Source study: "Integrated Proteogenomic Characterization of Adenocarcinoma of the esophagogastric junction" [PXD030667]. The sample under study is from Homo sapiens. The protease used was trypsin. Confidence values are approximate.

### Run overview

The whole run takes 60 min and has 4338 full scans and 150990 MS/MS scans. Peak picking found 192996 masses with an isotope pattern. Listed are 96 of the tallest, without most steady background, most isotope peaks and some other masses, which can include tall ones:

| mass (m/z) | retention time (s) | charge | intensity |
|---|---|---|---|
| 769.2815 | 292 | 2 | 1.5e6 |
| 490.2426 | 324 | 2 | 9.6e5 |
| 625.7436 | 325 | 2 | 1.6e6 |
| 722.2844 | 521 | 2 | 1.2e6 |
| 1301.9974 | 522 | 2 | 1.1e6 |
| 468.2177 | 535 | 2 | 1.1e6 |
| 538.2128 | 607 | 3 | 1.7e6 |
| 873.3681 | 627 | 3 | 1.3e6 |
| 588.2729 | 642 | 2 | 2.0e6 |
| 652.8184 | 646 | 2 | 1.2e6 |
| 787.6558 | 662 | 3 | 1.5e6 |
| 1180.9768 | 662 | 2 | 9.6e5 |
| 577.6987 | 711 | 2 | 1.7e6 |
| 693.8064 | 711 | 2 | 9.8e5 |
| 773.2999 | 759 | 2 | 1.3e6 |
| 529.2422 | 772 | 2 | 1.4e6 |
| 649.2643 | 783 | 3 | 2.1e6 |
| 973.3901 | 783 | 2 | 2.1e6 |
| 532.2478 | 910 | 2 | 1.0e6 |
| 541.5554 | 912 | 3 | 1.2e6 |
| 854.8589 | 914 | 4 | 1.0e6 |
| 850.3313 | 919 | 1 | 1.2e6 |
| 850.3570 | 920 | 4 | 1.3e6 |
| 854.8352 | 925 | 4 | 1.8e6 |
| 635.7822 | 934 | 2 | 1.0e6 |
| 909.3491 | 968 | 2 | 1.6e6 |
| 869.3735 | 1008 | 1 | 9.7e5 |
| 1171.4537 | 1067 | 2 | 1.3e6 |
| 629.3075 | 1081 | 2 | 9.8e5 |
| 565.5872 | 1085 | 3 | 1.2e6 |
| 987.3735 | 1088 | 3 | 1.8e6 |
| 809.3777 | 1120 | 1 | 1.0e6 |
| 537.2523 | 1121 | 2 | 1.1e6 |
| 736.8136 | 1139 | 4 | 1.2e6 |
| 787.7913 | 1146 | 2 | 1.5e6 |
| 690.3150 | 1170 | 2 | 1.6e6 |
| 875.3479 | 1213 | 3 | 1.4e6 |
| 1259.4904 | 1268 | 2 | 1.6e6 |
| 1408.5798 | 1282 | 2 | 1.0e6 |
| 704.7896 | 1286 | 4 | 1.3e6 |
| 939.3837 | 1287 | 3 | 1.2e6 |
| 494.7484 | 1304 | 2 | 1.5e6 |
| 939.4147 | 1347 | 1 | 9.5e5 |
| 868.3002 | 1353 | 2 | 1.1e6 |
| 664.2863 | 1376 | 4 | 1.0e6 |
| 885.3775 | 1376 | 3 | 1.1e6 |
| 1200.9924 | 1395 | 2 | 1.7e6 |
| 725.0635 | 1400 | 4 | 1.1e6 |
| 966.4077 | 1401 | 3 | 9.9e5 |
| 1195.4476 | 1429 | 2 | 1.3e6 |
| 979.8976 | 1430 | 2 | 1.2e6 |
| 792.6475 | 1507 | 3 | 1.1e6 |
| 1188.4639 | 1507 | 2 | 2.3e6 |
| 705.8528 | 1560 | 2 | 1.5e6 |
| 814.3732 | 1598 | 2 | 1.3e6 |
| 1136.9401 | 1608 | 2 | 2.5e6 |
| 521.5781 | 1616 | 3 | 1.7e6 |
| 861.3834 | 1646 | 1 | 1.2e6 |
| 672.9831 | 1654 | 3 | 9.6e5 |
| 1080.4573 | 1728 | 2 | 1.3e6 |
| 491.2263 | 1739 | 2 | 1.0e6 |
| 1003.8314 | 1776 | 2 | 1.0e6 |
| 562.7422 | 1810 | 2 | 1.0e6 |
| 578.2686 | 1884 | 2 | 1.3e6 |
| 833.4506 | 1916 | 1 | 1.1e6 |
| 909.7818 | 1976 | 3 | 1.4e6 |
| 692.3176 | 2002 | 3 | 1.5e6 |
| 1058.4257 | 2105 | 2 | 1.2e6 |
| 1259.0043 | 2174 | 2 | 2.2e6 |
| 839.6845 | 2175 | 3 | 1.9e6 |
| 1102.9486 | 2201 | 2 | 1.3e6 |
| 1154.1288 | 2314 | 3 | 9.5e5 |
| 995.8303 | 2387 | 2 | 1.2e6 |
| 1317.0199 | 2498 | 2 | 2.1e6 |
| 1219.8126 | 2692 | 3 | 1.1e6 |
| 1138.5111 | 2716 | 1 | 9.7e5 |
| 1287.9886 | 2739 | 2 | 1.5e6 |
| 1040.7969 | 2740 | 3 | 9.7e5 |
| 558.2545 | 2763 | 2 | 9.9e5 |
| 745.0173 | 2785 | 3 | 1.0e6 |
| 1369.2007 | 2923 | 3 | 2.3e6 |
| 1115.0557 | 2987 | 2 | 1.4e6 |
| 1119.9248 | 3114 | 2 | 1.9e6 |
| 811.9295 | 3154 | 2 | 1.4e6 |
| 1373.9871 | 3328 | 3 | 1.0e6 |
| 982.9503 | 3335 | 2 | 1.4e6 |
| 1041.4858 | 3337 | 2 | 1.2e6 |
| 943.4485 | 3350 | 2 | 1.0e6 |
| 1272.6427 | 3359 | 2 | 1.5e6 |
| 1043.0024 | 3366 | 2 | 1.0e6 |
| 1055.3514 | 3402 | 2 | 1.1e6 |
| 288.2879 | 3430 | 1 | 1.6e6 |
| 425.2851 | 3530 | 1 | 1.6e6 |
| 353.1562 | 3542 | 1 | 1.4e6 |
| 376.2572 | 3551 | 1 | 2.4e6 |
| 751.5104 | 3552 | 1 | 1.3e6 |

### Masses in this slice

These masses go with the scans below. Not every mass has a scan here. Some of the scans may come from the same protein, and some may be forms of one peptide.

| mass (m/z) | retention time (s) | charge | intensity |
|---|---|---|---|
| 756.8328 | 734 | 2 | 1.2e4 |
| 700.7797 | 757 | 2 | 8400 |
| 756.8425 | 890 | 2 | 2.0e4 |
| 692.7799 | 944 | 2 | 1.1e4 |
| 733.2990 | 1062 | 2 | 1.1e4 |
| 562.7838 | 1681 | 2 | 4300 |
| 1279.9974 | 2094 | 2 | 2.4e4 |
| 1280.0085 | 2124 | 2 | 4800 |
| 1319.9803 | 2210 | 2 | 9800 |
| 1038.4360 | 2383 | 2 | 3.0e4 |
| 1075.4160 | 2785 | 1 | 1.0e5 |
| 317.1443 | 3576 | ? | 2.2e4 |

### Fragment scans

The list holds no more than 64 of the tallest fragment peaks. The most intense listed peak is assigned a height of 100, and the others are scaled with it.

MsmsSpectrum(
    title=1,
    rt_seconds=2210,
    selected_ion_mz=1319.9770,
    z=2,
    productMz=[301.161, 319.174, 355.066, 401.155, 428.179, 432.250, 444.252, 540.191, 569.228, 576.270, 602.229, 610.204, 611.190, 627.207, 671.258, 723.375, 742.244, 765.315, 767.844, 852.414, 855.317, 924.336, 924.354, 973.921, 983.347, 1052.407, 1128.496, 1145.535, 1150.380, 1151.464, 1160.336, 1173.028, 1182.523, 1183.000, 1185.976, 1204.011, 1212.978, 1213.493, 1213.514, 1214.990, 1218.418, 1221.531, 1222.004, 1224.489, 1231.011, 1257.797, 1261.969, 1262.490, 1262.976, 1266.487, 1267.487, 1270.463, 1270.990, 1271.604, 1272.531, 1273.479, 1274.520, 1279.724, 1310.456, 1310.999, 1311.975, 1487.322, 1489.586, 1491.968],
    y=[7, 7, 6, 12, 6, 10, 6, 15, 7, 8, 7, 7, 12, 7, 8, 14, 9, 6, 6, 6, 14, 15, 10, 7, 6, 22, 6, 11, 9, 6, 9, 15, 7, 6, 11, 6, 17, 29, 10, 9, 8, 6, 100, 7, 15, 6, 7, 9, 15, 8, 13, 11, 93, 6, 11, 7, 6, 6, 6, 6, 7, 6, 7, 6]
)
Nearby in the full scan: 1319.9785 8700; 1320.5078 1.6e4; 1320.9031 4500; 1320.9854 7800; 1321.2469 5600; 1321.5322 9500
Putative IDs:
1. SRS(+79.97)ESDLS(+79.97)QPES(+79.97)DEEGYALSGR, 0.35
2. S(+79.97)RSESDLS(+79.97)QPES(+79.97)DEEGYALSGR, 0.30
3. SRSES(+79.97)DLS(+79.97)QPES(+79.97)DEEGYALSGR, 0.25
4. anything else, 0.10
Positional isomers that this scan does not fully resolve.
Source protein: Probable E3 ubiquitin-protein ligase HERC1 (HERC1, Q15751)
Explained peaks (top candidate): 301.161 -> y3-18, 319.174 -> y3, 432.250 -> y4, 540.191 -> b4, 627.207 -> b5, 723.375 -> y7, 742.244 -> b6, 852.414 -> y8, 855.317 -> b7, 924.354 -> b8-98, 1052.407 -> b9-98, 1150.380 -> b9, 1270.990 -> prec-98^2, 1310.999 -> prec-18^2, 1489.586 -> y13

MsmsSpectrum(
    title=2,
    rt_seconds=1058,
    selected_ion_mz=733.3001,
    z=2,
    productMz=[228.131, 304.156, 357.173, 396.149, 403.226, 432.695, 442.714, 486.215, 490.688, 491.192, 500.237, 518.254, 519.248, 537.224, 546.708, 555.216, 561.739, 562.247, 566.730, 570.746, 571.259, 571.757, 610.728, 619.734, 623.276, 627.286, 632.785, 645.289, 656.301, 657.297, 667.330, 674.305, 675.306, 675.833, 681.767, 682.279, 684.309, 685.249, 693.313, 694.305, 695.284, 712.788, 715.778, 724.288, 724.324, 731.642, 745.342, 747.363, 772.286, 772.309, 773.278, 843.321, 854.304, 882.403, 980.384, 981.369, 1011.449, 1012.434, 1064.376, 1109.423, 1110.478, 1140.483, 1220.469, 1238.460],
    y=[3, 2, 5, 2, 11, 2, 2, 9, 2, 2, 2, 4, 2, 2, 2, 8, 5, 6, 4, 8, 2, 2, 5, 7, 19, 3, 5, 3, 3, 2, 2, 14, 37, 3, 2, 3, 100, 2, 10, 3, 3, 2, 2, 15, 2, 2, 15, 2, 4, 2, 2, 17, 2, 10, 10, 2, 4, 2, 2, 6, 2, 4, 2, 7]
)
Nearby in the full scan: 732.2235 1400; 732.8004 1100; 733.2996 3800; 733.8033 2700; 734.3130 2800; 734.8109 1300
Putative IDs:
1. NIEEHASS(+79.97)DVER, 0.90
2. NIEEHAS(+79.97)SDVER, 0.05
Positional isomers that this scan does not fully resolve.
Source protein: Ras-related protein Rab-8B (RAB8B, Q92930)
Explained peaks (top candidate): 228.131 -> b2, 304.156 -> y2, 357.173 -> b3, 396.149 -> int EEH, 403.226 -> y3, 486.215 -> b4, 490.688 -> y8^2, 491.192 -> y8^2 13C, 500.237 -> y4-18, 518.254 -> y4, 546.708 -> y9-17^2, 555.216 -> y9^2, 570.746 -> y10-98^2, 610.728 -> y10-18^2, 619.734 -> y10^2, 623.276 -> b5, 627.286 -> y11-98^2, 674.305 -> y6-98, 684.309 -> prec-98^2, 685.249 -> y5, 694.305 -> b6, 724.288 -> prec-18^2, 745.342 -> y7-98, 772.286 -> y6, 843.321 -> y7, 882.403 -> y8-98, 980.384 -> y8, 1011.449 -> y9-98, 1109.423 -> y9, 1140.483 -> y10-98, 1220.469 -> y10-18, 1238.460 -> y10

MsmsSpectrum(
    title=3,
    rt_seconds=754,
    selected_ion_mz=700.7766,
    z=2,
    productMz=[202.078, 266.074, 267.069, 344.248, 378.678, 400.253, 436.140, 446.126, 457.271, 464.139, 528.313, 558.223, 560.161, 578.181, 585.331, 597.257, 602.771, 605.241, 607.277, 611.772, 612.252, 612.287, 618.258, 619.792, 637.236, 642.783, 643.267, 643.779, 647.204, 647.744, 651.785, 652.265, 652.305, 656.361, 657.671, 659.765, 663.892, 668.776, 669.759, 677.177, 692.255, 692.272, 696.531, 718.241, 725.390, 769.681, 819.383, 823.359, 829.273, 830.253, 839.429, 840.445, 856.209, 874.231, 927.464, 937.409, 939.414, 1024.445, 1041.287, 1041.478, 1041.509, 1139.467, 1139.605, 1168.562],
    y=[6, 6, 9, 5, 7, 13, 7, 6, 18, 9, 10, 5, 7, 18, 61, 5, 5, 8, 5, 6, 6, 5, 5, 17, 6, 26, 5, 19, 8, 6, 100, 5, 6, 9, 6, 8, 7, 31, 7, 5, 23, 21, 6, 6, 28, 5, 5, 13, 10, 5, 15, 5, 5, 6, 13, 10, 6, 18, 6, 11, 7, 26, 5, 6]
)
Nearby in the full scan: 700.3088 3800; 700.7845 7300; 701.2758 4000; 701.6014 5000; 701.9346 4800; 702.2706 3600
Putative IDs:
1. M(+15.99)NDSNS(+79.97)AGAGGPVK, 0.99
Source protein: Ras-related protein Rab-8B (RAB8B, Q92930)
Explained peaks: 400.253 -> y4, 446.126 -> b4-18, 457.271 -> y5, 464.139 -> b4, 528.313 -> y6, 560.161 -> b5-18, 578.181 -> b5, 585.331 -> y7, 618.258 -> y13-18^2, 647.204 -> b6-98, 651.785 -> prec-98^2, 656.361 -> y8, 668.776 -> prec-64^2, 692.272 -> prec-17^2, 718.241 -> b7-98, 725.390 -> y9-98, 823.359 -> y9, 839.429 -> y10-98, 856.209 -> b8-17, 937.409 -> y10, 1024.445 -> y11, 1041.287 -> b11-17, 1041.509 -> y12-98, 1139.467 -> y12

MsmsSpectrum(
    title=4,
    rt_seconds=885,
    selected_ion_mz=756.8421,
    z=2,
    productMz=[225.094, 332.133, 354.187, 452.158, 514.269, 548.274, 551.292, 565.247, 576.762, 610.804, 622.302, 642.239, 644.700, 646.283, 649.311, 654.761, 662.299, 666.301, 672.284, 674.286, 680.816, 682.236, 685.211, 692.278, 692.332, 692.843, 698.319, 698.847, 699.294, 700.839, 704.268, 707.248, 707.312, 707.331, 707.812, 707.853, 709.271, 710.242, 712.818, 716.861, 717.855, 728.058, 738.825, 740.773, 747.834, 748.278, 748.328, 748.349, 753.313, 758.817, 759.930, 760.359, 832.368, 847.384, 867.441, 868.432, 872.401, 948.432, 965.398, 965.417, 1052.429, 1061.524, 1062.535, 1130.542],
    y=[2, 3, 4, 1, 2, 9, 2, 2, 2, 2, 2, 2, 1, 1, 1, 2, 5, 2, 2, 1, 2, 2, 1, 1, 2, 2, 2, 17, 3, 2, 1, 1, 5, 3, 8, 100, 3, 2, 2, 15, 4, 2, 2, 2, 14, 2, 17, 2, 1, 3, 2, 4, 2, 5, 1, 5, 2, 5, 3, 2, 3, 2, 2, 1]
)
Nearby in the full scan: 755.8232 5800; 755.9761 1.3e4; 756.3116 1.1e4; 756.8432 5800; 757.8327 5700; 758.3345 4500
Putative IDs:
1. RQS(+79.97)LTSPDSQSAR, 0.99
Source protein: Probable E3 ubiquitin-protein ligase HERC1 (HERC1, Q15751)
Explained peaks: 354.187 -> b3-98, 452.158 -> b3, 548.274 -> y5, 565.247 -> b4, 646.283 -> y6-17, 666.301 -> b5, 707.853 -> prec-98^2, 747.834 -> prec-18^2, 748.328 -> prec-17^2, 753.313 -> b6, 760.359 -> y7, 832.368 -> b7-18, 847.384 -> y8, 867.441 -> b8-98, 948.432 -> y9, 965.417 -> b8, 1052.429 -> b9, 1061.524 -> y10, 1062.535 -> y10 13C, 1130.542 -> y11-98

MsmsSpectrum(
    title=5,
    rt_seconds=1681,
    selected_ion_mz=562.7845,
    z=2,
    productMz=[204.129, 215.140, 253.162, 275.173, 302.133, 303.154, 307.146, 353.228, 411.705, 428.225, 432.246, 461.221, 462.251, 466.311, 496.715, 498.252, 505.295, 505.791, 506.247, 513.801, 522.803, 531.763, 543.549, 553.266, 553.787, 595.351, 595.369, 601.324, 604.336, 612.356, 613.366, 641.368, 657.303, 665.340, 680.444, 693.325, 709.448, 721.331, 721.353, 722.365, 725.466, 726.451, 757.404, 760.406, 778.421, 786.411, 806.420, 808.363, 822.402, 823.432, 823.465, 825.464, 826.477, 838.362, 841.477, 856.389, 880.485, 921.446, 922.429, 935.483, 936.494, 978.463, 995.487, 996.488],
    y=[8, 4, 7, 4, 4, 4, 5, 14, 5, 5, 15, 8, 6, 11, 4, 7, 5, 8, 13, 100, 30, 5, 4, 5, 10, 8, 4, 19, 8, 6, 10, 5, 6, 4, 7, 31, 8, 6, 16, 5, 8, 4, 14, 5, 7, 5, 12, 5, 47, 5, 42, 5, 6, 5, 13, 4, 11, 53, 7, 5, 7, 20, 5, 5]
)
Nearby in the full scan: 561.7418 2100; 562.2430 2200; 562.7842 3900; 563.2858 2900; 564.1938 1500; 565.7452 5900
Putative IDs:
1. IRT(+79.97)IELDGK, 0.99
Source protein: Ras-related protein Rab-8B (RAB8B, Q92930) (or a close relative)
Explained peaks: 253.162 -> b2-17, 302.133 -> y3-17, 353.228 -> b3-98, 432.246 -> y4, 461.221 -> b7^2, 466.311 -> b4-98, 506.247 -> y8^2, 513.801 -> prec-98^2, 553.787 -> prec-18^2, 595.351 -> b5-98, 665.340 -> a5, 693.325 -> b5, 757.404 -> y7-98, 778.421 -> a6, 806.420 -> b6, 823.465 -> b7-98, 838.362 -> y7-17, 880.485 -> b8-98, 921.446 -> b7, 978.463 -> b8

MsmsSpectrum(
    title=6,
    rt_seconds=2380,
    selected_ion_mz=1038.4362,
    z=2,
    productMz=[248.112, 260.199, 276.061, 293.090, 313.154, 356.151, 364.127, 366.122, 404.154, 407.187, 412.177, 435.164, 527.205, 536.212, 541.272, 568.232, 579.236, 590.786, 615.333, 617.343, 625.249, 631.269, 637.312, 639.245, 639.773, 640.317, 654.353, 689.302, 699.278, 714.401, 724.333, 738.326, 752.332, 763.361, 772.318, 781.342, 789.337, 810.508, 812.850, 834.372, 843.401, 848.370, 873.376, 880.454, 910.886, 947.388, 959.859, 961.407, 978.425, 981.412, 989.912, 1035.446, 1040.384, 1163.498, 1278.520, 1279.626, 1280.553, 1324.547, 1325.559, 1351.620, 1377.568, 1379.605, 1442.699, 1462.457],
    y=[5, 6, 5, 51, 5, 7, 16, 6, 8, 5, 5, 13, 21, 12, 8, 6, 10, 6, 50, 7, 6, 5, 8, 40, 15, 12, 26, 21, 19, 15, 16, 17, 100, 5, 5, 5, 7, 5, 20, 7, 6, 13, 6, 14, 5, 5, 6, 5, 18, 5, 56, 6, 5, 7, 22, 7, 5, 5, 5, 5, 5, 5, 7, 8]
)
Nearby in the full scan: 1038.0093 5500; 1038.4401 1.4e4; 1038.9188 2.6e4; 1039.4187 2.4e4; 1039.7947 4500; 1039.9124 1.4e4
Putative IDs:
1. RVS(+79.97)TDLPEGQDVYTAAC(+57.02)N, 0.65
2. RVST(+79.97)DLPEGQDVYTAAC(+57.02)N, 0.30
Positional isomers that this scan does not fully resolve.
Source protein: Probable E3 ubiquitin-protein ligase HERC1 (HERC1, Q15751)
Explained peaks (top candidate): 276.061 -> y2-17, 293.090 -> y2, 364.127 -> y3, 435.164 -> y4, 527.205 -> int PEGQD, 536.212 -> y5, 541.272 -> b5-98, 590.786 -> b11-98^2, 639.245 -> b5, 639.773 -> b11^2, 640.317 -> b12-98^2, 654.353 -> b6-98, 689.302 -> b12^2, 699.278 -> y6, 724.333 -> a6, 752.332 -> b6, 812.850 -> b14-17^2, 843.401 -> b16-98^2, 848.370 -> b15-17^2, 880.454 -> b8-98, 961.407 -> b8-17, 978.425 -> b8, 1035.446 -> b9, 1163.498 -> b10, 1278.520 -> b11, 1279.626 -> b12-98, 1324.547 -> y12, 1325.559 -> y12 13C, 1442.699 -> b13-98

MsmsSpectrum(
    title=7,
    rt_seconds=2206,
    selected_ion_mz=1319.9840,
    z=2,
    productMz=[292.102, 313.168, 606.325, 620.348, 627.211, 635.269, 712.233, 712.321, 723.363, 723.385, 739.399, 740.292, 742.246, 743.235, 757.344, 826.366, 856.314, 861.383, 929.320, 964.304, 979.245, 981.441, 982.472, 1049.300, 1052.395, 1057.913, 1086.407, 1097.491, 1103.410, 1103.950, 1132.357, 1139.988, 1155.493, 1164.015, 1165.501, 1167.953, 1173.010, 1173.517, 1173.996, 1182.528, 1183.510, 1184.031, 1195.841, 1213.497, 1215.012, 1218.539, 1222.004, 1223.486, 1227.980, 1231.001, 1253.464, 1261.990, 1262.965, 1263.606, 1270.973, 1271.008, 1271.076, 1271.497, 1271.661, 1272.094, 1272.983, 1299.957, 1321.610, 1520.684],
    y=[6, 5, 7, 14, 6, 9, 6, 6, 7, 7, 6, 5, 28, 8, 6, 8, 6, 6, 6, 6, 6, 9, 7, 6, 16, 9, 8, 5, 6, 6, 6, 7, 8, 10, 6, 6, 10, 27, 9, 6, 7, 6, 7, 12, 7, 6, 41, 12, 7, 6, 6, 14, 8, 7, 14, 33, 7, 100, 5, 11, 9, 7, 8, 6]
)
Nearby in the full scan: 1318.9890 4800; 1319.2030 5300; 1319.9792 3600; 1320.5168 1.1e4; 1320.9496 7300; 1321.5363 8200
Putative IDs:
1. S(+79.97)RSESDLS(+79.97)QPES(+79.97)DEEGYALSGR, 0.25
2. SRS(+79.97)ESDLS(+79.97)QPES(+79.97)DEEGYALSGR, 0.15
3. S(+79.97)RSESDLS(+79.97)QPESDEEGYALS(+79.97)GR, 0.15
4. SRS(+79.97)ESDLS(+79.97)QPESDEEGYALS(+79.97)GR, 0.05
5. anything else, 0.40
Positional isomers that this scan does not fully resolve.
Source protein: Probable E3 ubiquitin-protein ligase HERC1 (HERC1, Q15751), if the peptide is right
Explained peaks (top candidate): 627.211 -> b5, 723.385 -> y7, 742.246 -> b6, 757.344 -> b7-98, 1052.395 -> b9-98, 1132.357 -> b9-18, 1165.501 -> y11-98, 1227.980 -> y21-17^2, 1271.008 -> prec-98^2

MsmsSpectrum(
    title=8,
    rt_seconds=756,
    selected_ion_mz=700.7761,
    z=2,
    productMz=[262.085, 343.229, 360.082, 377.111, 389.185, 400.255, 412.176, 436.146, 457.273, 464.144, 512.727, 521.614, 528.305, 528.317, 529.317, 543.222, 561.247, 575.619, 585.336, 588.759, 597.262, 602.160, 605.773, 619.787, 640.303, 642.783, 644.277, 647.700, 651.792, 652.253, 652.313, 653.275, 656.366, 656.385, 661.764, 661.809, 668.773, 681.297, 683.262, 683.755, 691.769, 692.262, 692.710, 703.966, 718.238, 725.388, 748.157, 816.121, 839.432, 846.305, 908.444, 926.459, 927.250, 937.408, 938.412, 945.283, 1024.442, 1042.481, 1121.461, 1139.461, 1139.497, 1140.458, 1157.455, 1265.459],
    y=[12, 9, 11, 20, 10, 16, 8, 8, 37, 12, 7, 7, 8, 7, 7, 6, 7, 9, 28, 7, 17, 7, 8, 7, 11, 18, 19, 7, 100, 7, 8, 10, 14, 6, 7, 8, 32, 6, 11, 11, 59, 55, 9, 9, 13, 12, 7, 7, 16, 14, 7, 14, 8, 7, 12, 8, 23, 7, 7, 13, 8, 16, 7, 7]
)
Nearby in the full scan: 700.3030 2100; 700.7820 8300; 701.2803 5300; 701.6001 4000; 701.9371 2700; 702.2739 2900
Same precursor as scan 3 and at about the same time. The peaks in common include scan 3's y4, y5, y6, y7, y8, y10, y11 and y12.
Putative IDs:
1. M(+15.99)NDSNS(+79.97)AGAGGPVK, 0.99
Source protein: Ras-related protein Rab-8B (RAB8B, Q92930)
Explained peaks: 262.085 -> b2, 343.229 -> y3, 360.082 -> b3-17, 377.111 -> b3, 400.255 -> y4, 436.146 -> a4, 457.273 -> y5, 464.144 -> b4, 512.727 -> y11^2, 528.317 -> y6, 585.336 -> y7, 651.792 -> prec-98^2, 656.366 -> y8, 668.773 -> prec-64^2, 691.769 -> prec-18^2, 692.262 -> prec-17^2, 718.238 -> b7-98, 725.388 -> y9-98, 839.432 -> y10-98, 846.305 -> b9-98, 926.459 -> y11-98, 927.250 -> b9-17, 937.408 -> y10, 1024.442 -> y11, 1121.461 -> y12-18, 1139.461 -> y12, 1140.458 -> y12 13C

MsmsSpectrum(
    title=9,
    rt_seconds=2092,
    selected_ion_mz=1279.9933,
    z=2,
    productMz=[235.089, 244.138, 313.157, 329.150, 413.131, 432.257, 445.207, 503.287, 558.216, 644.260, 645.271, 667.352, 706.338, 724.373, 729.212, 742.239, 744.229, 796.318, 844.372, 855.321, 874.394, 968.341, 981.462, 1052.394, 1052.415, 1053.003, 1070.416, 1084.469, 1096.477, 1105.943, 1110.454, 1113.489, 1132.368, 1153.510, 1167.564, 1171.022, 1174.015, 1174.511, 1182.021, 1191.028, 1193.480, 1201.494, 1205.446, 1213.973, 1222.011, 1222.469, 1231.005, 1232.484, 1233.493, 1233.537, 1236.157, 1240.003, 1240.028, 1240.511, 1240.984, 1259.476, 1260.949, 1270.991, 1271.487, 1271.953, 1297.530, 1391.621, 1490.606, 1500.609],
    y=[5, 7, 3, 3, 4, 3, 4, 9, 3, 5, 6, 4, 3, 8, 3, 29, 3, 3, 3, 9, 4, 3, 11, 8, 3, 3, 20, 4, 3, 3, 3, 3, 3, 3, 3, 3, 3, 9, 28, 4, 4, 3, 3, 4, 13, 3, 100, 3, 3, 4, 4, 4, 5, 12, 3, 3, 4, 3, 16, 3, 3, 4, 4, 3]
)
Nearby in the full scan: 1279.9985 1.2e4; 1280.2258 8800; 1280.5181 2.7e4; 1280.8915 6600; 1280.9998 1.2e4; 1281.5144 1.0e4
Putative IDs:
1. SRS(+79.97)ESDLSQPES(+79.97)DEEGYALSGR, 0.60
2. SRSES(+79.97)DLSQPES(+79.97)DEEGYALSGR, 0.15
3. S(+79.97)RSESDLSQPES(+79.97)DEEGYALSGR, 0.10
Positional isomers that this scan does not fully resolve.
Source protein: Probable E3 ubiquitin-protein ligase HERC1 (HERC1, Q15751)
Explained peaks (top candidate): 244.138 -> b2, 313.157 -> b3-98, 432.257 -> y4, 503.287 -> y5, 644.260 -> b6-98, 742.239 -> b6, 844.372 -> b8-98, 855.321 -> b7, 981.462 -> y9, 1052.415 -> b9-18, 1070.416 -> b9, 1096.477 -> y10, 1231.005 -> prec-98^2, 1270.991 -> prec-18^2, 1271.487 -> prec-17^2, 1391.621 -> y13-98

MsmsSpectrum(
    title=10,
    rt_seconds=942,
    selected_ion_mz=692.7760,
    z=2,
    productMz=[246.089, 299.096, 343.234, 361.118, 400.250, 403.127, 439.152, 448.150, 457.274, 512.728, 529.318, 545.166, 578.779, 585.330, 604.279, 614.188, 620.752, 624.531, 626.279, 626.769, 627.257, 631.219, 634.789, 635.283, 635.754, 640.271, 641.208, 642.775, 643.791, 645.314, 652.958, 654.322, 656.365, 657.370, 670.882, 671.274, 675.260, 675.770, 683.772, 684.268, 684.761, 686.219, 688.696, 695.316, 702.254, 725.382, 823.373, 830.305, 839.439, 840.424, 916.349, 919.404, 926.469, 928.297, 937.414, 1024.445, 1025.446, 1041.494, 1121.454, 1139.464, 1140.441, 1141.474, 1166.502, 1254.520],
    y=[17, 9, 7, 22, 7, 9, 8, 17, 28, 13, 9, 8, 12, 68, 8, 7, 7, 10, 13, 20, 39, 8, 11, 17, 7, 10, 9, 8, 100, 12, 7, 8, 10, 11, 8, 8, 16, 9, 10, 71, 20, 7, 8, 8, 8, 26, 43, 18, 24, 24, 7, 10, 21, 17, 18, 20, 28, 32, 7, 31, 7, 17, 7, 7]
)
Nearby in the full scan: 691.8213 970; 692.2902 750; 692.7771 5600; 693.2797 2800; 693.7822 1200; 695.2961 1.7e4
Relative to scan 8, the neutral mass is about 16.00 Da lighter. Shared peaks include that scan's y4, y5, y7, y8, y10, y11, y11^2 and y12. Shifted by that mass: scan 8's b2 to 246.089, b3 to 361.118, b4 to 448.150.
Putative IDs:
1. MNDSNS(+79.97)AGAGGPVK, 0.99
Source protein: Ras-related protein Rab-8B (RAB8B, Q92930)
Explained peaks: 246.089 -> b2, 343.234 -> y3, 361.118 -> b3, 400.250 -> y4, 448.150 -> b4, 457.274 -> y5, 512.728 -> y11^2, 545.166 -> b5-17, 585.330 -> y7, 627.257 -> y13^2, 631.219 -> b6-98, 643.791 -> prec-98^2, 656.365 -> y8, 683.772 -> prec-18^2, 684.268 -> prec-17^2, 702.254 -> b7-98, 725.382 -> y9-98, 823.373 -> y9, 830.305 -> b9-98, 839.439 -> y10-98, 919.404 -> y10-18, 926.469 -> y11-98, 928.297 -> b9, 937.414 -> y10, 1024.445 -> y11, 1041.494 -> y12-98, 1121.454 -> y12-18, 1139.464 -> y12

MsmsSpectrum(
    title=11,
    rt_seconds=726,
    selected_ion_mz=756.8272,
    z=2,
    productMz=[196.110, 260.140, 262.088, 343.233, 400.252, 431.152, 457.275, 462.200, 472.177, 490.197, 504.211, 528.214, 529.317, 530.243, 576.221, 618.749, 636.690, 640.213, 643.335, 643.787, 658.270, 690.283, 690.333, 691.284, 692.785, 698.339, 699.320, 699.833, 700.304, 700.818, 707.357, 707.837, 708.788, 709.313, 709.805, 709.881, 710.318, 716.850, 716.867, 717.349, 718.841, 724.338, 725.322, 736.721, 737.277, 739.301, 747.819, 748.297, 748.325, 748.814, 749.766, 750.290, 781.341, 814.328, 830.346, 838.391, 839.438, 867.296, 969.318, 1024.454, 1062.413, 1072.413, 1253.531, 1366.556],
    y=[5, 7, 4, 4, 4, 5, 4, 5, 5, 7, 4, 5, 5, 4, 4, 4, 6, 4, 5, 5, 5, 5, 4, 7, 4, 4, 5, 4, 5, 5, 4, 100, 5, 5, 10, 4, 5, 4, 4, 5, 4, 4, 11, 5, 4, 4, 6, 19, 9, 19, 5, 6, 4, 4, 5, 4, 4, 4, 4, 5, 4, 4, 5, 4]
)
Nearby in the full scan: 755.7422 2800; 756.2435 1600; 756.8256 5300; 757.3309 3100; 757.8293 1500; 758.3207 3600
Compared with scan 10, this peptide measures about 128.10 Da heavier. The peaks in common include scan 10's y3, y4, y5 and y11.
Putative IDs:
1. KMNDSNS(+79.97)AGAGGPVK, 0.95
Source protein: Ras-related protein Rab-8B (RAB8B, Q92930)
Explained peaks: 260.140 -> b2, 343.233 -> y3, 400.252 -> y4, 431.152 -> int NDSN, 457.275 -> y5, 472.177 -> b4-17, 504.211 -> y11-17^2, 618.749 -> y13-17^2, 643.787 -> y14-98^2, 690.283 -> b6, 692.785 -> y14^2, 707.837 -> prec-98^2, 747.819 -> prec-18^2, 748.325 -> prec-17^2, 830.346 -> b8-98, 839.438 -> y10-98, 1024.454 -> y11, 1253.531 -> y13, 1366.556 -> b14

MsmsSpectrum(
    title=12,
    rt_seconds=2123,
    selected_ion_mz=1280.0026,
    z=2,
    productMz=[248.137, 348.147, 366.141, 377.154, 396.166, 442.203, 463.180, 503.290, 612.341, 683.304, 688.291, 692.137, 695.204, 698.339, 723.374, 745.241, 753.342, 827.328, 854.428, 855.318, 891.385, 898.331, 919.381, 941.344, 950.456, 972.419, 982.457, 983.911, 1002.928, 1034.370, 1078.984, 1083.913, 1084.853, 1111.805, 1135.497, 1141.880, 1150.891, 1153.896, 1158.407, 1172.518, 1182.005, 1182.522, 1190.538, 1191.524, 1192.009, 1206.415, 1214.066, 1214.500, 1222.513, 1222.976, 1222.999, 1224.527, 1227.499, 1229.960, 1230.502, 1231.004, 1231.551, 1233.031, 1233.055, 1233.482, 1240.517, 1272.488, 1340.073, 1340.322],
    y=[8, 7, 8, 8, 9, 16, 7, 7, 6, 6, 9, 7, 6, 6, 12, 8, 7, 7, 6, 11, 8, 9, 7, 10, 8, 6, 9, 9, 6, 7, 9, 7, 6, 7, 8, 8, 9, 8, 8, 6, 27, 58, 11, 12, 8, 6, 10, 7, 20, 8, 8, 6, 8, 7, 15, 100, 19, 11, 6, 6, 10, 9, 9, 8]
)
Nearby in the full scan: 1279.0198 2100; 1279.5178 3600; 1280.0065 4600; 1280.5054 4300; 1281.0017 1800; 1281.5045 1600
Putative IDs:
1. S(+79.97)RSESDLS(+79.97)QPESDEEGYALSGR, 0.20
2. S(+79.97)RSESDLSQPES(+79.97)DEEGYALSGR, 0.15
3. S(+79.97)RSES(+79.97)DLSQPESDEEGYALSGR, 0.05
4. SRS(+79.97)ESDLS(+79.97)QPESDEEGYALSGR, 0.05
5. anything else, 0.55
Positional isomers that this scan does not fully resolve.
Source protein: Probable E3 ubiquitin-protein ligase HERC1 (HERC1, Q15751), if the peptide is right
Explained peaks (top candidate): 442.203 -> b4-98, 503.290 -> y5, 723.374 -> y7, 827.328 -> a7, 855.318 -> b7, 898.331 -> b16-98^2, 1231.004 -> prec-98^2

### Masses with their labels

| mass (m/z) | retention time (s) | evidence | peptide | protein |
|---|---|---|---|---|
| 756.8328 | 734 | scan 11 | KMNDSNS(+79.97)AGAGGPVK | RAB8B |
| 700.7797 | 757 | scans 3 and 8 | M(+15.99)NDSNS(+79.97)AGAGGPVK | RAB8B |
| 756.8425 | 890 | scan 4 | RQS(+79.97)LTSPDSQSAR | HERC1 |
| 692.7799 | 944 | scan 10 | MNDSNS(+79.97)AGAGGPVK | RAB8B |
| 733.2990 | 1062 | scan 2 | NIEEHASS(+79.97)DVER (site uncertain) | RAB8B |
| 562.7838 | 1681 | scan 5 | IRT(+79.97)IELDGK | RAB8B (or a close relative) |
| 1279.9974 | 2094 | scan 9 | SRS(+79.97)ESDLSQPES(+79.97)DEEGYALSGR (site uncertain) | HERC1 |
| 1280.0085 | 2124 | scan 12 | S(+79.97)RSESDLS(+79.97)QPESDEEGYALSGR (only a guess) | HERC1, if the peptide is right |
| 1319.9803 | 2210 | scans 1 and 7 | SRS(+79.97)ESDLS(+79.97)QPES(+79.97)DEEGYALSGR (site uncertain) | HERC1 |
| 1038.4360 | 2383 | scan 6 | RVS(+79.97)TDLPEGQDVYTAAC(+57.02)N (site uncertain) | HERC1 |
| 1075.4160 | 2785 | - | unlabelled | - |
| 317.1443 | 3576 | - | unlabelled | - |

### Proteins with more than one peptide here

- Scans 1, 4, 6 and 9: 3 peptides of Probable E3 ubiquitin-protein ligase HERC1 (HERC1, Q15751). These scans cover residues 1426-1443, 1510-1531 and 2718-2730 of its 4861 residues. Scans 7 and 12 may belong here too.
- Scans 2, 3, 5, 8, 10 and 11: 4 peptides of Ras-related protein Rab-8B (RAB8B, Q92930). These scans cover residues 47-55, 105-116 and 176-190 of its 207 residues. 1 of the peptides could also come from a close relative.